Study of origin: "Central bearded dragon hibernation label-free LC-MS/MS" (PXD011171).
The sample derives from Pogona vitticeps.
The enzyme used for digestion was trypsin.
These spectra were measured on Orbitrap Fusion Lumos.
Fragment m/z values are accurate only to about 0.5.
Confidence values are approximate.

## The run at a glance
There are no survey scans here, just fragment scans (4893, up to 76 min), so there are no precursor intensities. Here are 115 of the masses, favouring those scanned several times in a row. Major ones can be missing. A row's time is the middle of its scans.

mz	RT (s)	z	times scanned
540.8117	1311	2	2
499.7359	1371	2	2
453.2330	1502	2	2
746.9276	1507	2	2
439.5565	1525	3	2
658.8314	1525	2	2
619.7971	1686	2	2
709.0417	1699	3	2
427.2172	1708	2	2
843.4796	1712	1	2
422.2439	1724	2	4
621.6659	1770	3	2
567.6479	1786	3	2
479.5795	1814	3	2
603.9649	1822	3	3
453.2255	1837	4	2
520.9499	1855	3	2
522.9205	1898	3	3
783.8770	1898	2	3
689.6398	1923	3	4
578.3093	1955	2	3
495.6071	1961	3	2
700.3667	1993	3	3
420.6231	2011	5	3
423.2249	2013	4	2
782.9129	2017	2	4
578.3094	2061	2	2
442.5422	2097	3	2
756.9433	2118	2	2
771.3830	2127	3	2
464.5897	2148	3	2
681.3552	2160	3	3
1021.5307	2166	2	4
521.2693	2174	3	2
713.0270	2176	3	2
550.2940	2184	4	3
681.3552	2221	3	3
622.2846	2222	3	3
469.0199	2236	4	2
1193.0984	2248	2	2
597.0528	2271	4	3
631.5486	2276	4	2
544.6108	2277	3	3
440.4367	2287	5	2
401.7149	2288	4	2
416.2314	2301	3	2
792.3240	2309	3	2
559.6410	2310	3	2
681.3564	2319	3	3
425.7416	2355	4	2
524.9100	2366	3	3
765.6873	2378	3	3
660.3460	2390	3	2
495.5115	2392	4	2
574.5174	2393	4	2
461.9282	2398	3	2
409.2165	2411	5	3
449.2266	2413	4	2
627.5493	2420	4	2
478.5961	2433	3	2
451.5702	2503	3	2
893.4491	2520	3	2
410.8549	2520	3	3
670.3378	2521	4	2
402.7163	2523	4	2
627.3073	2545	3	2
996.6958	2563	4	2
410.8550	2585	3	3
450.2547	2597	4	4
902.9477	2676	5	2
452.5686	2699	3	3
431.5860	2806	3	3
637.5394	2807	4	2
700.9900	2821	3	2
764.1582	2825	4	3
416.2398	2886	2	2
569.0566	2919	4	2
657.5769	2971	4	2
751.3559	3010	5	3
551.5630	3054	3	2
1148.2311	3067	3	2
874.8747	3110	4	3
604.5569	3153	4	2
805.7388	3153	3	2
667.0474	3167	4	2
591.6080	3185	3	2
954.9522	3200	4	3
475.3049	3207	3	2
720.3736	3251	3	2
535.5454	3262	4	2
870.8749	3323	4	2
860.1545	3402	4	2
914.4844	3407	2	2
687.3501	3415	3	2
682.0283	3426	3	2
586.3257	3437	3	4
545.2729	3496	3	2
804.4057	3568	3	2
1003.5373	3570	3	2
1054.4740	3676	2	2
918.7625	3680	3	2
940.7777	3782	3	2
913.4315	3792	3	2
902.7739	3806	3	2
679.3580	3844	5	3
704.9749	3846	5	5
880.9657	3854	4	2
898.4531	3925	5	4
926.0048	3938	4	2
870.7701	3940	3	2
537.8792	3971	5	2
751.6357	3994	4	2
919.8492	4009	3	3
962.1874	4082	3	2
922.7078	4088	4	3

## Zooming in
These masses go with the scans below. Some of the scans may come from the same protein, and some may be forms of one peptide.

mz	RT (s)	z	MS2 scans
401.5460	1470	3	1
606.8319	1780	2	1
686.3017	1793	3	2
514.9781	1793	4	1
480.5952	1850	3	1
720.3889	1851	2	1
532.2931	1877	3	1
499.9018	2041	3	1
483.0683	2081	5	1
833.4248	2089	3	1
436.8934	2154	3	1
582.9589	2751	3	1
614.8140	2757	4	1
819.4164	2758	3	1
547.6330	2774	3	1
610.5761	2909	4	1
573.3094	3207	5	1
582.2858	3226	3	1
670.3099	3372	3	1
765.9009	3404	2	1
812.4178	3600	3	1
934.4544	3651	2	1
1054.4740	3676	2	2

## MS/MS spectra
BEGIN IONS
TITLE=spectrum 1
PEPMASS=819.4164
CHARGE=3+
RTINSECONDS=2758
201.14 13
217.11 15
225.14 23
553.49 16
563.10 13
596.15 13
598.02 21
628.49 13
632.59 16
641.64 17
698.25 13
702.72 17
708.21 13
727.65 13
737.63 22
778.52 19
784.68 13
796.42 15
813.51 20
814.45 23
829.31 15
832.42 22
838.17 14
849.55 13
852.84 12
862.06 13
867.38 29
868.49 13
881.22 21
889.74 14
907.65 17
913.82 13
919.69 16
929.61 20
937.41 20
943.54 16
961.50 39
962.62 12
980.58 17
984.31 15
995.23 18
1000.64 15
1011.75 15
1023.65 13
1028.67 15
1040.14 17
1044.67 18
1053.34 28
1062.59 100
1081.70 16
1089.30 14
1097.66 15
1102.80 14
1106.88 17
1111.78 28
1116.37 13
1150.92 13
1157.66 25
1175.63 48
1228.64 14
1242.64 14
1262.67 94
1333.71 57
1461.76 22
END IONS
Assignment: SHENKTVAQQASLTEQRLTVES (prob. 99%)
Source protein: Rap1 GTPase-GDP dissociation stimulator 1 isoform X6 (RAP1GDS1, A0A6J0UKD5)
Peak annotations: y(2)-H2O at 217.11; b(2) at 225.14; b(5) at 596.15; b(11)^2 at 598.02; b(12)^2 at 641.64; b(7) at 796.42; y(7)-H2O at 814.45; y(7) at 832.42; b(8) at 867.38; b(8) 13C at 868.49; y(8)-H2O at 943.54; y(8) at 961.50; y(8) 13C at 962.62; y(18)^2 at 995.23; b(18)^2 at 1011.75; y(9) at 1062.59; b(20)-H2O^2 at 1102.80; b(20)^2 at 1111.78; y(10)-H2O at 1157.66; y(10) at 1175.63; y(11) at 1262.67; y(12) at 1333.71; y(13) at 1461.76

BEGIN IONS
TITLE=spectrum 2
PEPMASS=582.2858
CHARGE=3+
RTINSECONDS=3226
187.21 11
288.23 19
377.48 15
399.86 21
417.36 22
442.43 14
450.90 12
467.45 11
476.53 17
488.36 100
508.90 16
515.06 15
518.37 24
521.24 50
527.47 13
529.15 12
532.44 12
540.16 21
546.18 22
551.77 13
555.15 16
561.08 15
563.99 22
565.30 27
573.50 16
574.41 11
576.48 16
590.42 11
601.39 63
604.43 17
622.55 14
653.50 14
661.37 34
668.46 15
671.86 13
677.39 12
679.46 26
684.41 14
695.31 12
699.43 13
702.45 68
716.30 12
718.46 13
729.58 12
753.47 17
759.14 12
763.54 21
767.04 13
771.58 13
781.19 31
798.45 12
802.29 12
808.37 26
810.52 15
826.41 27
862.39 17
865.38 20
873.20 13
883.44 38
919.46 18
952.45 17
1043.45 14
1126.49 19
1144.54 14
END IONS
Assignment: ELNHAGGFGC(cam)TLAELR (prob. 99%)
Source protein: Calcium-transporting ATPase (ATP2B3, A0ABM5FQ45)
Peak annotations: y(2) at 288.23; y(3) at 417.36; b(9)^2 at 442.43; y(4) at 488.36; b(5) at 565.30; prec-H2O^3 at 576.48; y(5) at 601.39; b(7)-H2O at 661.37; b(7) at 679.46; y(6)-H2O at 684.41; y(6) at 702.45; b(14)^2 at 729.58; y(15)^2 or b(8)-H2O at 808.37; b(8) at 826.41; y(7) at 862.39; b(9)-H2O at 865.38; b(9) at 883.44; y(8) at 919.46; b(10) at 1043.45; b(11)-H2O at 1126.49; b(11) at 1144.54

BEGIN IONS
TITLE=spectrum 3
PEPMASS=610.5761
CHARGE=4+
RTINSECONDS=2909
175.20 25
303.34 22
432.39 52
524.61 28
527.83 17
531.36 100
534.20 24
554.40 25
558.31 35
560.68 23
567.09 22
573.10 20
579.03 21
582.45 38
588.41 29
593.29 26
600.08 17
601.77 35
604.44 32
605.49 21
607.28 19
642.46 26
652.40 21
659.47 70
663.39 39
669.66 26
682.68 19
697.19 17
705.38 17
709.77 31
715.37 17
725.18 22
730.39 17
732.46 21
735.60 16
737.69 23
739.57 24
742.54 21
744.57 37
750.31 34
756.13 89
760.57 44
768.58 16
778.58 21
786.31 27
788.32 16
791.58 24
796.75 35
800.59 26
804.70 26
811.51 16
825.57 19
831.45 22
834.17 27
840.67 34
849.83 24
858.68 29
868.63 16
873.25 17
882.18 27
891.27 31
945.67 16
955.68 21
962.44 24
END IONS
Assignment: SSPTDKHTLVKGIIDSTQVEQR (prob. 99%)
Source protein: a variant or close relative of Calcium-transporting ATPase (ATP2B3, A0ABM5FQ45)
Peak annotations: y(1) or b(2) at 175.20; y(2) at 303.34; y(3) at 432.39; y(4) at 531.36; b(10)^2 at 534.20; y(5)-NH3 at 642.46; y(5) at 659.47; b(14)^2 at 739.57; y(6)-H2O at 742.54; y(20)^3 or b(21)^3 at 756.13; y(6) at 760.57; b(16)^2 at 840.67; b(17)^2 at 891.27; y(8) at 962.44

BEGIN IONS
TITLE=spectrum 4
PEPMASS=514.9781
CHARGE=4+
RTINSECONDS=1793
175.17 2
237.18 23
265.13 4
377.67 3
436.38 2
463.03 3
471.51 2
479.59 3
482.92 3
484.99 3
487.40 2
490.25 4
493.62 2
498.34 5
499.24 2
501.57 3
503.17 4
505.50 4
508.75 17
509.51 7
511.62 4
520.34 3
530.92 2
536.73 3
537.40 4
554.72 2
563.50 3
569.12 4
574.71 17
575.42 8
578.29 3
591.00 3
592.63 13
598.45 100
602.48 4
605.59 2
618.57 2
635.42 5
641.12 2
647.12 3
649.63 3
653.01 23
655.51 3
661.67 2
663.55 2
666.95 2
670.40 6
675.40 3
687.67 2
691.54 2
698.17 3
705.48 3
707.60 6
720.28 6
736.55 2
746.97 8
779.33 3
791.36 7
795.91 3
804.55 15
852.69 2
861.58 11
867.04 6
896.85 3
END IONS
Assignment: TYANDC(cam)ERQKAEC(cam)QQR (prob. 99%)
Source protein: Agrin (AGRN, A0A6J0SNG6)
Peak annotations: y(1) at 175.17; a(2) at 237.18; b(2) at 265.13; y(13)^3 at 574.71; y(14)-H2O^3 or y(14)-NH3^3 at 592.63; y(14)^3 at 598.45; y(9)^2 at 602.48; y(15)^3 at 653.01; y(10)^2 at 666.95; y(5) at 720.28; y(11)^2 at 746.97; y(6) at 791.36; y(12)^2 at 804.55; y(13)^2 at 861.58

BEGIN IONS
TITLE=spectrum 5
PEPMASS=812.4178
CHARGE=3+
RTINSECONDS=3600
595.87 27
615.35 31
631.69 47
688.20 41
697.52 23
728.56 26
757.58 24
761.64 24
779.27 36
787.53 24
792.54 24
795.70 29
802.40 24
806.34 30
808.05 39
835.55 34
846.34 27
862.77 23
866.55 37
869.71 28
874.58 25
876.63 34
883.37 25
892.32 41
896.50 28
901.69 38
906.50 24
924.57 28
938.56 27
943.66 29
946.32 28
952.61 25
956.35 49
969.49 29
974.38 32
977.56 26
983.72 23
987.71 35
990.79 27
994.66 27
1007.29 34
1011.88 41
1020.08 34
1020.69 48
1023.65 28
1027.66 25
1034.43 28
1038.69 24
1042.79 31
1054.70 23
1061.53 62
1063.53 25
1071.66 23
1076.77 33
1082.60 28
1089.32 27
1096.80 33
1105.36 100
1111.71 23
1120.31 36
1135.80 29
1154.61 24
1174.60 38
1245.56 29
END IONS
Assignment: unknown

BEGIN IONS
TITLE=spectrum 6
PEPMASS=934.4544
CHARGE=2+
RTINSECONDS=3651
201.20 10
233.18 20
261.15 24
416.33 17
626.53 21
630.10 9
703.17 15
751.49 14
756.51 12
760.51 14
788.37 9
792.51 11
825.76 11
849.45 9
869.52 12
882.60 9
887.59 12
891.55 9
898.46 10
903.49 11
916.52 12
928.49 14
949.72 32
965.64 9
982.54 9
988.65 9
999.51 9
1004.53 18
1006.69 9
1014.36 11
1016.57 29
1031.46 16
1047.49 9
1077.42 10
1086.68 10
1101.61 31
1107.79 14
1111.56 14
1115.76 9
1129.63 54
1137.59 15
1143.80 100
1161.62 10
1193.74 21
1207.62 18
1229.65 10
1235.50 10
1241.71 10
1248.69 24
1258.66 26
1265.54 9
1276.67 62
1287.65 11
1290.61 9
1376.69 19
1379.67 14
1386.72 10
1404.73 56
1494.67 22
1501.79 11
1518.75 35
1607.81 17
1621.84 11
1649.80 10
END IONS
Assignment: FLLDNQRELFQNMEA (prob. 99%)
Source protein: Rho GTPase-activating protein 1 isoform X2 (ARHGAP1, A0ABM5F9P5)
Peak annotations: y(2)-H2O at 201.20; a(2) at 233.18; b(2) at 261.15; b(7)-H2O at 869.52; b(7) at 887.59; b(8)-NH3 at 999.51; b(8) at 1016.57; a(9) at 1101.61; b(9)-H2O at 1111.56; b(9) at 1129.63; y(9) at 1137.59; b(10)-H2O at 1258.66; y(10) at 1265.54; b(10) at 1276.67; y(11) at 1379.67; b(11)-H2O at 1386.72; b(11) at 1404.73; y(12) at 1494.67; b(12)-NH3 at 1501.79; b(12) at 1518.75; y(13) at 1607.81; a(13) at 1621.84; b(13) at 1649.80

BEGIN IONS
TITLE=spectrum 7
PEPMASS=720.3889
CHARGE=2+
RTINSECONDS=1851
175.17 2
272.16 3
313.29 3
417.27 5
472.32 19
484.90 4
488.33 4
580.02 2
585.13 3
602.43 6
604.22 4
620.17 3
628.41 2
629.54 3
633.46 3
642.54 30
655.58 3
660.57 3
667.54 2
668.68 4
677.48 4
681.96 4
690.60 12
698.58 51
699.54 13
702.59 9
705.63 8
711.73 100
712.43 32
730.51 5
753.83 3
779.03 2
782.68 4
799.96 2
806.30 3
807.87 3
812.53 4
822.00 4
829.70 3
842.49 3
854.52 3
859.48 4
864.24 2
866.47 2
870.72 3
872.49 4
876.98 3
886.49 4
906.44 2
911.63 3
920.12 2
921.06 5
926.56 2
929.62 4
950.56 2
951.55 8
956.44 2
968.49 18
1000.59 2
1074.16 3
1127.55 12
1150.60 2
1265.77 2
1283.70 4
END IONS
Assignment: RRPATSSPDVTPR (prob. 90%)
Source protein: MAP7 domain-containing protein 1 isoform X1 (MAP7D1, A0ABM5ET74)
Peak annotations: y(1) at 175.17; y(2) at 272.16; b(2) at 313.29; y(4) at 472.32; y(12)^2 at 642.54; prec-H2O^2 at 711.73; b(9)-H2O at 950.56; b(9)-NH3 at 951.55; b(9) at 968.49; y(11) at 1127.55; b(11)-H2O at 1150.60; y(12) at 1283.70

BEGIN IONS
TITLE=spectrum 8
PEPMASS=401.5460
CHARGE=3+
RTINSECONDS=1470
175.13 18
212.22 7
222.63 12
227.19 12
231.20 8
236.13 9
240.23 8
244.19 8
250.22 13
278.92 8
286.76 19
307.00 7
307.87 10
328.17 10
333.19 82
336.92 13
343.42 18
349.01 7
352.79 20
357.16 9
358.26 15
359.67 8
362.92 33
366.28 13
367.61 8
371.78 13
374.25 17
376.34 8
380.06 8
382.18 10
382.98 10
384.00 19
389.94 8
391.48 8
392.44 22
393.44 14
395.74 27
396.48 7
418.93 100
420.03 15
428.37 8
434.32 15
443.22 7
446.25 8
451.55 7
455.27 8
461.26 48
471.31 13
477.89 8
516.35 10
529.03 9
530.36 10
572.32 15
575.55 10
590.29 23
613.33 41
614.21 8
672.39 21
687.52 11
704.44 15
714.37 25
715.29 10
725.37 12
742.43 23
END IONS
Assignment: SRGTPNEKSAR (prob. 99%)
Source protein: Enhancer of mRNA-decapping protein 3 (EDC3, A0A6J0UH48)
Peak annotations: y(1) at 175.13; y(4)^2 at 231.20; b(2) at 244.19; b(5)^2 at 250.22; y(3) at 333.19; y(6)^2 at 352.79; b(7)-H2O^2 at 362.92; b(7)^2 at 371.78; a(4) at 374.25; y(4) at 461.26; y(5) at 590.29; b(6) at 613.33; b(6) 13C at 614.21; y(6) at 704.44; b(7) at 742.43

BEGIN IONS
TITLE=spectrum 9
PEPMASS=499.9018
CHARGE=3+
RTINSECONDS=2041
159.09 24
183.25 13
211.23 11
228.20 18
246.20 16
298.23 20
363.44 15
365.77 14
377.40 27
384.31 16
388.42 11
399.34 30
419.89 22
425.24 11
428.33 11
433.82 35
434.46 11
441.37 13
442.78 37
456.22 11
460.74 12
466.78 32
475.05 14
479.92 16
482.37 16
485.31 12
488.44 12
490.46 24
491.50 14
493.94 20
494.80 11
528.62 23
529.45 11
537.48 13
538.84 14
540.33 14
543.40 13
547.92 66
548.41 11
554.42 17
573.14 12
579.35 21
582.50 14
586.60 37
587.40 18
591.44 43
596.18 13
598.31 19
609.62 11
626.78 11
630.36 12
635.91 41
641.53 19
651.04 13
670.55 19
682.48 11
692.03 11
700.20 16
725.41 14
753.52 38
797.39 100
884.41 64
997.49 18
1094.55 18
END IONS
Assignment: SASASPLSPC(cam)NNHR (prob. 99%)
Source protein: MAP7 domain-containing protein 1 isoform X1 (MAP7D1, A0ABM5ET74)
Peak annotations: b(2) at 159.09; b(3) at 246.20; y(6)^2 at 399.34; y(7)-H2O^2 at 433.82; y(7)^2 at 442.78; b(10)^2 at 479.92; prec-H2O^3 at 493.94; y(4) at 540.33; y(9)^2 at 547.92; y(10)^2 at 591.44; y(11)^2 at 626.78; y(12)^2 at 670.55; y(5) at 700.20; y(6) at 797.39; y(7) at 884.41; y(8) at 997.49; y(9) at 1094.55

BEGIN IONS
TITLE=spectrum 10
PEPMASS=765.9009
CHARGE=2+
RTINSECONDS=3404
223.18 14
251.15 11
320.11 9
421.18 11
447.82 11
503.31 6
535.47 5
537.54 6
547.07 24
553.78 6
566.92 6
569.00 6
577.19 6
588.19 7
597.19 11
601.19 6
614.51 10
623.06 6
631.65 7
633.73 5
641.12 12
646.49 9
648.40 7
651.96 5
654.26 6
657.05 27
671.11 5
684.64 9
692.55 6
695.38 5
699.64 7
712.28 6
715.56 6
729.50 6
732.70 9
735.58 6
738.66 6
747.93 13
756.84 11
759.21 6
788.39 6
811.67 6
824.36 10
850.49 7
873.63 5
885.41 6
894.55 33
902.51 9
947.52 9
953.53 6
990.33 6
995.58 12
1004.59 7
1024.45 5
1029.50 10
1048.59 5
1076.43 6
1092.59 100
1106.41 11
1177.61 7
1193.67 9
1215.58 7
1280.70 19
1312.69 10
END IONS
Assignment: SYSTPTPLSKFFR (prob. 99%)
Source protein: Breast carcinoma-amplified sequence 1 isoform X1 (BCAS1, A0ABM5G5J9)
Peak annotations: a(2) at 223.18; b(2) at 251.15; b(3)-H2O at 320.11; b(4)-H2O at 421.18; y(7)^2 at 447.82; y(9)^2 at 547.07; y(11)^2 at 641.12; prec-H2O^2 at 756.84; y(7) at 894.55; y(8) at 995.58; y(9) at 1092.59; y(10) at 1193.67; y(11) at 1280.70

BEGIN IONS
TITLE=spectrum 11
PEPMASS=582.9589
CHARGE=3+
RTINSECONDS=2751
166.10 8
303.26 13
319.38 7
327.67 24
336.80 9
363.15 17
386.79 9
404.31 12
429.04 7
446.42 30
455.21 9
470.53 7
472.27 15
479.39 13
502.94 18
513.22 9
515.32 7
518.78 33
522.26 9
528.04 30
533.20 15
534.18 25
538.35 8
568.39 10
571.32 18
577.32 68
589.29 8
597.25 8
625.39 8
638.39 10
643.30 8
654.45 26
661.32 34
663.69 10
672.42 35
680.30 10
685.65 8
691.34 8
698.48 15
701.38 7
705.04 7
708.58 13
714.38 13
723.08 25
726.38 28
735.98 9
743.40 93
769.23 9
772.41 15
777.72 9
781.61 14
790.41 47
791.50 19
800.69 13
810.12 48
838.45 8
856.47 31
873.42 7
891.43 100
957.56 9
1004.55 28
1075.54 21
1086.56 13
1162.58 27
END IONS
Assignment: KGDGNISAITEKETHF (prob. 99%)
Source protein: Transporter (SLC6A11, A0A6J0VFU2)
Peak annotations: y(1) at 166.10; y(2) at 303.26; b(7)^2 at 336.80; y(3) at 404.31; b(9)^2 at 429.04; y(7)^2 at 446.42; b(5)-NH3 at 455.21; b(5) at 472.27; b(10)^2 at 479.39; y(8)^2 at 502.94; b(15)^3 at 528.04; y(4) at 533.20; y(9)^2 at 538.35; b(6)-NH3 at 568.39; prec-H2O^3 at 577.32; y(11)^2 at 638.39; y(5)-H2O at 643.30; y(5) at 661.32; b(13)^2 or b(7) at 672.42; b(14)^2 at 723.08; b(8)-NH3 at 726.38; b(8) at 743.40; y(6)-H2O or y(14)-H2O^2 at 772.41; y(14)^2 at 781.61; y(6) at 790.41; y(15)^2 at 810.12; b(9)-H2O at 838.45; b(9) at 856.47; y(7)-H2O at 873.42; y(7) at 891.43; b(10) at 957.56; y(8) at 1004.55; y(9) at 1075.54; b(11) at 1086.56; y(10) at 1162.58

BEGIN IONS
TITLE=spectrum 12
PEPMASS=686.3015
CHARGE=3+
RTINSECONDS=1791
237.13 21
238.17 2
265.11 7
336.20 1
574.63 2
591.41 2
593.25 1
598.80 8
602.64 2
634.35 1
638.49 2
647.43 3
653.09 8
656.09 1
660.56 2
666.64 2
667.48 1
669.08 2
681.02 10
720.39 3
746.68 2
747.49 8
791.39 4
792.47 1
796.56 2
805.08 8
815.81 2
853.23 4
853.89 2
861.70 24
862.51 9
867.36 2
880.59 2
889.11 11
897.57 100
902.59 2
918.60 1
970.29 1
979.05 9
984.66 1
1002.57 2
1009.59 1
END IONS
The same neutral mass as scan 4, in a different charge state and at about the same time. The peaks in common include that scan's b(2), y(5), y(6), y(9)^2, y(13)^2 and y(13)^3.
Assignment: TYANDC(cam)ERQKAEC(cam)QQR (prob. 99%)
Source protein: Agrin (AGRN, A0A6J0SNG6)
Peak annotations: a(2) at 237.13; b(2) at 265.11; y(13)^3 at 574.63; y(4) at 591.41; y(9)^2 at 602.64; y(5) at 720.39; y(6) at 791.39; y(6) 13C at 792.47; y(13)^2 at 861.70

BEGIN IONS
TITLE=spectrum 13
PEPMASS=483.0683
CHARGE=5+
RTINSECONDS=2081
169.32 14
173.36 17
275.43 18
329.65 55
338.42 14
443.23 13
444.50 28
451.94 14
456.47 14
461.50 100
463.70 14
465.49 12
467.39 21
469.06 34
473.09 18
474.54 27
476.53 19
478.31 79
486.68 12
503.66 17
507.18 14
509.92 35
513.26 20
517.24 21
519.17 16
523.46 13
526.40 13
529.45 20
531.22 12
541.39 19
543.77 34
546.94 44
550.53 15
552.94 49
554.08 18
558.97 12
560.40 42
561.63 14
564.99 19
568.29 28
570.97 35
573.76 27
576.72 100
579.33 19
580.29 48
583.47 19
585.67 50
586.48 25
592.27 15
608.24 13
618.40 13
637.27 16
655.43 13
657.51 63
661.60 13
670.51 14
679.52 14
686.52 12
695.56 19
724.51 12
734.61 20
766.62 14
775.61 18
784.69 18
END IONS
Assignment: SLHETSKPAVDSSKTSVPVSVKK (prob. 99%)
Source protein: Ankyrin-3 isoform X1 (ANK3, A0ABM5G0R0)
Peak annotations: y(4) at 461.50; b(4) at 467.39; b(9)^2 at 476.53; y(16)^3 at 543.77; b(16)^3 at 552.94; y(5) at 560.40; b(5) at 568.29; y(11)^2 at 580.29; b(11)^2 at 583.47; b(6) at 655.43; y(6) at 657.51; b(13)^2 at 670.51; b(14)^2 at 734.61; y(15)^2 at 766.62

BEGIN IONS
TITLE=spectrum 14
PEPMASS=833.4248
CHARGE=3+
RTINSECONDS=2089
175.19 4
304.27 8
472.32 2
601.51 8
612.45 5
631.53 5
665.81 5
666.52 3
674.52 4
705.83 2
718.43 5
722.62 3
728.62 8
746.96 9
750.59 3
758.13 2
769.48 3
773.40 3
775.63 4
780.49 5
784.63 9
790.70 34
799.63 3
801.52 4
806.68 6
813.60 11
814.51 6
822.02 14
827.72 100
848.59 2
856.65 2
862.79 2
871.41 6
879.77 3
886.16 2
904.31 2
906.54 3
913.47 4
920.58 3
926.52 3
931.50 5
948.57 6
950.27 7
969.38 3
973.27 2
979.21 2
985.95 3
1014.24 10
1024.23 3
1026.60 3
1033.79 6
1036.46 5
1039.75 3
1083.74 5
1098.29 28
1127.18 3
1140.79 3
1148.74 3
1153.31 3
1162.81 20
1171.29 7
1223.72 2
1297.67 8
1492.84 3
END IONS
Assignment: unknown

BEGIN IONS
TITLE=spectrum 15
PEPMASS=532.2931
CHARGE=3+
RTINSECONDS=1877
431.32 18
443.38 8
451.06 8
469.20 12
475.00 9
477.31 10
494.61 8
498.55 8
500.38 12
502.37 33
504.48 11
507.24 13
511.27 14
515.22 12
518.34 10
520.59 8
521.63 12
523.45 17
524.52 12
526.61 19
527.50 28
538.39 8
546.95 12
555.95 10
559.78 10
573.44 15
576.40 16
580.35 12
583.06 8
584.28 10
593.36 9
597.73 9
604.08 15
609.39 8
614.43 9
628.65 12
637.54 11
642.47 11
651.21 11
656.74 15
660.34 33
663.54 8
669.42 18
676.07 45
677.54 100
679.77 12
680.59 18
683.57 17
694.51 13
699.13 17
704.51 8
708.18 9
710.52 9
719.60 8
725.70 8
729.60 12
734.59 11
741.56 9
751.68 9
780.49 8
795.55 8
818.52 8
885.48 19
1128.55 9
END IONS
Assignment: KLPKNEPQSAAGAAGR (prob. 99%)
Source protein: Ras-related protein Rab-5C (RAB5C, A0A6J0SXY1)
Peak annotations: y(5) at 431.32; y(10)^2 at 443.38; y(6) at 502.37; prec-H2O^3 at 526.61; y(7) at 573.44; b(11)^2 at 583.06; y(8) at 660.34; y(14)^2 at 677.54; b(6) at 710.52; y(10) at 885.48; y(12) at 1128.55

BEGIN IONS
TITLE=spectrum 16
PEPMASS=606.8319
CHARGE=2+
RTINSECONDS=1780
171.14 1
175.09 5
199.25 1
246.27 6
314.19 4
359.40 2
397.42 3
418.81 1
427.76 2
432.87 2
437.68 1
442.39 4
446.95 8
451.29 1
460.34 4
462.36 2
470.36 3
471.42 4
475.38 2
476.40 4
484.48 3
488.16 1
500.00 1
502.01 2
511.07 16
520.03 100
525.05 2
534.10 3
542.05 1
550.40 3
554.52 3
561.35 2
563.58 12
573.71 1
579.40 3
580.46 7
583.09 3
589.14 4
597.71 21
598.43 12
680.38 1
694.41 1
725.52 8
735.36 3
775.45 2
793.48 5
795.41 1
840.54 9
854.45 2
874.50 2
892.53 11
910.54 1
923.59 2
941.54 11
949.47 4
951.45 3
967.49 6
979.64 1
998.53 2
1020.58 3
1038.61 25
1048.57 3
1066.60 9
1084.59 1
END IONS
Assignment: SSPTDKHTLVK (prob. 99%)
Source protein: Calcium-transporting ATPase (ATP2B3, A0ABM5FQ45)
Peak annotations: b(2) at 175.09; y(2) at 246.27; y(4)-H2O at 442.39; y(4) at 460.34; b(5)-H2O at 470.36; y(8)^2 at 471.42; y(9)-H2O^2 at 511.07; y(9)^2 at 520.03; y(10)^2 at 563.58; y(5)-H2O at 579.40; y(5)-NH3 at 580.46; prec-H2O^2 at 597.71; y(6) at 725.52; b(7)-H2O at 735.36; y(7) at 840.54; b(8) at 854.45; y(8)-H2O at 923.59; y(8) at 941.54; b(9)-H2O at 949.47; b(9) at 967.49; y(9)-H2O at 1020.58; y(9) at 1038.61; b(10)-H2O at 1048.57; b(10) at 1066.60

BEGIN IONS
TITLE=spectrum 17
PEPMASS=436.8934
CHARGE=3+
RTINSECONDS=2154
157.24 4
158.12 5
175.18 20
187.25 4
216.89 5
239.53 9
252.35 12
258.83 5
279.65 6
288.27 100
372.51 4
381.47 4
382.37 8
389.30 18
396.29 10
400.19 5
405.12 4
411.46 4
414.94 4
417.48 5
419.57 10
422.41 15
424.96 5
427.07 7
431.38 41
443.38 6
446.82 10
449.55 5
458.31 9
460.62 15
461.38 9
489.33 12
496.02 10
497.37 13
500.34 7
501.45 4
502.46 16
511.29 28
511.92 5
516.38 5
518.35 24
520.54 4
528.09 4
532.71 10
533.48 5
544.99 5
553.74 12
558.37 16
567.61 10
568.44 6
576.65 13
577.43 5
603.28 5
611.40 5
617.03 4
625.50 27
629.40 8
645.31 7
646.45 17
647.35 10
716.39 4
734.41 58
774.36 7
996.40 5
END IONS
Assignment: RRFDSEETLR (prob. 99%)
Source protein: Alpha-internexin-like (LOC110079824, A0ABM5GL14)
Peak annotations: y(1)-NH3 at 158.12; y(1) at 175.18; y(2) at 288.27; y(3) at 389.30; b(6)^2 at 396.29; prec-H2O^3 at 431.38; b(3)-NH3 at 443.38; b(7)^2 at 460.62; y(4)-H2O at 500.34; b(8)-H2O^2 at 502.46; b(8)^2 at 511.29; y(4) at 518.35; b(4)-NH3 at 558.37; y(9)^2 at 576.65; y(5)-H2O at 629.40; b(5)-NH3 at 645.31; y(6)-H2O at 716.39; y(6) at 734.41; b(6)-NH3 at 774.36

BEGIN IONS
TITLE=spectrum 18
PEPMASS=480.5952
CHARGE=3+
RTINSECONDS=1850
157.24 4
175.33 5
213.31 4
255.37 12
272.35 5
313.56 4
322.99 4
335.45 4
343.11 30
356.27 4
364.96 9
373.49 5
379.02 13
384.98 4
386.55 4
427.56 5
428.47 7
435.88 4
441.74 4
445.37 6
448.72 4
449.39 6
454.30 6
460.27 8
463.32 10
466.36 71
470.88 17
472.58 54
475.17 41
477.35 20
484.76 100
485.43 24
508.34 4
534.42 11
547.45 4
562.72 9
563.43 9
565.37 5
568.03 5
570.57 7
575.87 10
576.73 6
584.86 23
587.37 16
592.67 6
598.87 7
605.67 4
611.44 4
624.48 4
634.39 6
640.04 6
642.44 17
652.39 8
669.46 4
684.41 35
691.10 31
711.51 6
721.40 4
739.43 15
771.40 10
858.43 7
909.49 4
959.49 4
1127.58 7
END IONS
Same neutral mass as scan 7, in a different charge state and at about the same time. The peaks in common include that scan's y(1), y(2), y(4), y(11) and y(12)^2.
Assignment: RRPATSSPDVTPR (prob. 99%)
Source protein: MAP7 domain-containing protein 1 isoform X1 (MAP7D1, A0ABM5ET74)
Peak annotations: y(1) at 175.33; y(2) at 272.35; b(6)^2 at 335.45; y(6)^2 at 343.11; y(3)-NH3 at 356.27; b(7)^2 at 379.02; b(8)^2 at 427.56; y(4)-H2O at 454.30; b(4)-H2O at 463.32; y(4) at 472.58; b(9)^2 at 484.76; b(10)^2 at 534.42; b(5)-NH3 at 565.37; b(11)-H2O^2 at 575.87; b(11)^2 at 584.86; y(5) at 587.37; y(12)^2 at 642.44; b(6) at 669.46; y(6) at 684.41; b(7)-NH3 at 739.43; y(7) at 771.40; y(8) at 858.43; y(9) at 959.49; y(11) at 1127.58

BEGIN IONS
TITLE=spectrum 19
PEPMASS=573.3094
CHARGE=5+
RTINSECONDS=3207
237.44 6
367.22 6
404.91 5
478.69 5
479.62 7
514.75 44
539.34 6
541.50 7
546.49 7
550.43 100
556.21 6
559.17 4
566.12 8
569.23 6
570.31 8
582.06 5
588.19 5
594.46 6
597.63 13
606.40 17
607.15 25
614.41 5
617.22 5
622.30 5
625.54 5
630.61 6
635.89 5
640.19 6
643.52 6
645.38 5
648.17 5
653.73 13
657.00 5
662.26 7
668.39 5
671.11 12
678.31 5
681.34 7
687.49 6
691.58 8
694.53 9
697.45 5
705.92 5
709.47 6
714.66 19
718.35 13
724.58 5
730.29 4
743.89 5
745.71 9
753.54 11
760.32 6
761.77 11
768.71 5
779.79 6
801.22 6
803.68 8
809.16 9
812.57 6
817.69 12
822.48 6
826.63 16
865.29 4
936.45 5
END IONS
Assignment: none found

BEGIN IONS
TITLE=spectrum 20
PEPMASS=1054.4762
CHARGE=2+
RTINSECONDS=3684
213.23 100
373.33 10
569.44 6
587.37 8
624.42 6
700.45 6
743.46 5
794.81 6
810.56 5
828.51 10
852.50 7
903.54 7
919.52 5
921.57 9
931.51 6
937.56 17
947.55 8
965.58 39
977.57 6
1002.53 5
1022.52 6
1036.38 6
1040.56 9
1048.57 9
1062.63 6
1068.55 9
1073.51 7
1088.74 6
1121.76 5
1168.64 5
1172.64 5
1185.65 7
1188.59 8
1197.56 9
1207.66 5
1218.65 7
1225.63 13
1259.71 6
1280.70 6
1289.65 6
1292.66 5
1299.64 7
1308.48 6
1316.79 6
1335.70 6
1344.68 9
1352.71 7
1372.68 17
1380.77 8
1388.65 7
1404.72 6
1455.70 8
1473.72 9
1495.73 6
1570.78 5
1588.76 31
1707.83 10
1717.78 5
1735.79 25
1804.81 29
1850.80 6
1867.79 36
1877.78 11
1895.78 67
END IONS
Assignment: ISAEDALQHPYFTDFC(cam)PP (prob. 99%)
Source protein: Cell division protein kinase 5 (CDK5, A0ABM5GM49)
Peak annotations: y(2) at 213.23; y(3) or a(4) at 373.33; b(6)-H2O at 569.44; b(6) at 587.37; b(7) at 700.45; b(8)-H2O at 810.56; b(8) at 828.51; a(9) at 937.56; b(9)-H2O at 947.55; b(9) at 965.58; b(10) at 1062.63; a(11) at 1197.56; b(11)-H2O at 1207.66; b(11) at 1225.63; y(10) at 1280.70; a(12) at 1344.68; b(12) at 1372.68; b(13)-H2O at 1455.70; b(13) at 1473.72; b(14)-H2O at 1570.78; b(14) at 1588.76; y(14) at 1707.83; b(15)-H2O at 1717.78; b(15) at 1735.79; b(16)-H2O at 1877.78; b(16) at 1895.78

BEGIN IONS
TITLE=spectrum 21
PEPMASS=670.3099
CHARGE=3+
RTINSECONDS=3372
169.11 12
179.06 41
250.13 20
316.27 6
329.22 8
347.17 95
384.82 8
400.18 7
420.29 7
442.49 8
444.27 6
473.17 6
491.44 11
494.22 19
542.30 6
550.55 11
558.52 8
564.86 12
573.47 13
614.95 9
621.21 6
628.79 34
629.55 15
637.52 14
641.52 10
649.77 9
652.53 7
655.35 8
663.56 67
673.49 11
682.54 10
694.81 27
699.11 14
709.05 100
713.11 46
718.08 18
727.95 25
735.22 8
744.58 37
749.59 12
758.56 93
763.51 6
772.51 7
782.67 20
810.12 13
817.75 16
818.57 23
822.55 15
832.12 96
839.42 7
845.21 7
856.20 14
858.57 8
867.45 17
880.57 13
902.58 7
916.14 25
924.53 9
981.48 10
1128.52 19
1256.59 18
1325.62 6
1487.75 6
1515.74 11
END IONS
Assignment: HRFTEPVGGFQC(cam)VFPAC(cam) (prob. 99%)
Source protein: Protein phosphatase methylesterase 1 (PPME1, A0ABM5FVW3)
Peak annotations: y(1) at 179.06; y(2) at 250.13; y(3)-H2O at 329.22; y(3) at 347.17; b(6)^2 at 384.82; b(12)^3 at 473.17; b(9)^2 at 491.44; y(4) at 494.22; b(4) at 542.30; b(10)^2 at 564.86; b(11)^2 at 628.79; b(12)^2 at 709.05; y(6)-H2O at 735.22; b(13)-H2O^2 at 749.59; b(13)^2 at 758.56; b(14)^2 at 832.12; a(7) at 839.42; b(7) at 867.45; b(15)^2 at 880.57; b(16)^2 at 916.14; b(8) at 924.53; b(9) at 981.48; b(10) at 1128.52; b(11) at 1256.59; a(13) at 1487.75; b(13) at 1515.74

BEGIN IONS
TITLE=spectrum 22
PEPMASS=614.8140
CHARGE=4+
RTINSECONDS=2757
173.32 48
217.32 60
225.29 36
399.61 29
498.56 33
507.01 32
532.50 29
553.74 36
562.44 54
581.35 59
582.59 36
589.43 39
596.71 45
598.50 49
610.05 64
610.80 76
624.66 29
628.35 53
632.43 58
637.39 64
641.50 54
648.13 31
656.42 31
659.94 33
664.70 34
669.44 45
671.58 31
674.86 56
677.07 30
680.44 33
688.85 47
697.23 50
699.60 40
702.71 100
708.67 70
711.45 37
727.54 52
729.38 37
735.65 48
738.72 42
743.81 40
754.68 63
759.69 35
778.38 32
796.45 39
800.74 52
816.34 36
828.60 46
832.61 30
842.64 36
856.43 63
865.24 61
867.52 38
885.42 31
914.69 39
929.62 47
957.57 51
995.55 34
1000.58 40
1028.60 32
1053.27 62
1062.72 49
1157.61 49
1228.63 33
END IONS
The same neutral mass as scan 1, in a different charge state and at about the same time. Recurring here: scan 1's b(7), b(8), b(12)^2 and y(7).
Assignment: SHENKTVAQQASLTEQRLTVES (prob. 99%)
Source protein: Rap1 GTPase-GDP dissociation stimulator 1 isoform X6 (RAP1GDS1, A0A6J0UKD5)
Peak annotations: b(10)^2 at 562.44; b(12)^2 at 641.50; b(6) at 697.23; b(7) at 796.45; y(7) at 832.61; b(8) at 867.52

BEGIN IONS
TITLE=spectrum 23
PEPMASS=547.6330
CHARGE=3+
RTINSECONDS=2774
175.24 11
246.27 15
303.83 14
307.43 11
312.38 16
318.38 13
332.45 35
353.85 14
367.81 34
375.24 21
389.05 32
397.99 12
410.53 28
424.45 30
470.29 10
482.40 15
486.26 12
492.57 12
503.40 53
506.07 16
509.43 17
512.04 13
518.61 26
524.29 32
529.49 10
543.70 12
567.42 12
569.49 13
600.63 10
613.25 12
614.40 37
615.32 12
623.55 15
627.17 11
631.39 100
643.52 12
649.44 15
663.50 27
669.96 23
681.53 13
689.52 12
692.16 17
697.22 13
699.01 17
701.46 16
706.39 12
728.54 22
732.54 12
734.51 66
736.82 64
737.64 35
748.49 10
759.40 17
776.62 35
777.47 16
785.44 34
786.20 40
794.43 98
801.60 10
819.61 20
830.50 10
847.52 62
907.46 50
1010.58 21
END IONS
Assignment: APARLPQLYQQEAR (prob. 99%)
Source protein: Alpha-internexin-like (LOC110079824, A0ABM5GL14)
Peak annotations: y(1) at 175.24; y(2) at 246.27; b(6)^2 at 303.83; b(7)^2 at 367.81; y(3) at 375.24; b(8)^2 at 424.45; y(4)-NH3 at 486.26; y(4) at 503.40; b(9)^2 at 506.07; b(5) or y(8)-H2O^2 at 509.43; y(8)^2 at 518.61; y(13)^3 at 524.29; y(10)^2 at 623.55; y(5) at 631.39; b(12)-H2O^2 at 689.52; y(11)^2 at 701.46; b(7) at 734.51; y(12)^2 at 736.82; y(13)^2 at 785.44; y(6) at 794.43; b(8) at 847.52; y(7) at 907.46; b(9) at 1010.58

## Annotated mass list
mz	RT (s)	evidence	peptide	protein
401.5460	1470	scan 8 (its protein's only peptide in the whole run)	SRGTPNEKSAR	EDC3 (rests on one peptide)
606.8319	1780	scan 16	SSPTDKHTLVK	ATP2B3
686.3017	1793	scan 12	TYANDC(cam)ERQKAEC(cam)QQR	AGRN
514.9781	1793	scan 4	TYANDC(cam)ERQKAEC(cam)QQR	AGRN
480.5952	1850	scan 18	RRPATSSPDVTPR	MAP7D1
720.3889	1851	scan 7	RRPATSSPDVTPR	MAP7D1
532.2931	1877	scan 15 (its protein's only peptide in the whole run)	KLPKNEPQSAAGAAGR	RAB5C (rests on one peptide)
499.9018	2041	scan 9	SASASPLSPC(cam)NNHR	MAP7D1
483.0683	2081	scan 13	SLHETSKPAVDSSKTSVPVSVKK	ANK3
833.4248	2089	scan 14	not assigned	-
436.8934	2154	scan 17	RRFDSEETLR	Alpha-internexin-like (A0ABM5GL14)
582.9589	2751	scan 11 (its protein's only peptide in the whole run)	KGDGNISAITEKETHF	SLC6A11 (rests on one peptide)
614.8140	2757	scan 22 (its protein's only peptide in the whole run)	SHENKTVAQQASLTEQRLTVES	RAP1GDS1 (rests on one peptide)
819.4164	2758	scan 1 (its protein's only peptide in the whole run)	SHENKTVAQQASLTEQRLTVES	RAP1GDS1 (rests on one peptide)
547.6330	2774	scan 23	APARLPQLYQQEAR	Alpha-internexin-like (A0ABM5GL14)
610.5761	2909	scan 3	SSPTDKHTLVKGIIDSTQVEQR	a variant or close relative of ATP2B3
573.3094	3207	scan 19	not assigned	-
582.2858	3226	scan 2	ELNHAGGFGC(cam)TLAELR	ATP2B3
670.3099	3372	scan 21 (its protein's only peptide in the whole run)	HRFTEPVGGFQC(cam)VFPAC(cam)	PPME1 (rests on one peptide)
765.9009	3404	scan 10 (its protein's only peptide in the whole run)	SYSTPTPLSKFFR	BCAS1 (rests on one peptide)
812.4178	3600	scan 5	not assigned	-
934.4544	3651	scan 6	FLLDNQRELFQNMEA	ARHGAP1
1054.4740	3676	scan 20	ISAEDALQHPYFTDFC(cam)PP	CDK5

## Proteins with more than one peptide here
- Scans 2, 3 and 16: 3 peptides of Calcium-transporting ATPase (ATP2B3, A0ABM5FQ45) or of its close relatives.
- Scans 7, 9 and 18: 2 peptides of MAP7 domain-containing protein 1 isoform X1 (MAP7D1, A0ABM5ET74). These scans cover residues 385-398 and 407-419 of its 855 residues.
- Scans 17 and 23: 2 peptides of Alpha-internexin-like (LOC110079824, A0ABM5GL14). These scans cover residues 122-135 and 175-184 of its 408 residues.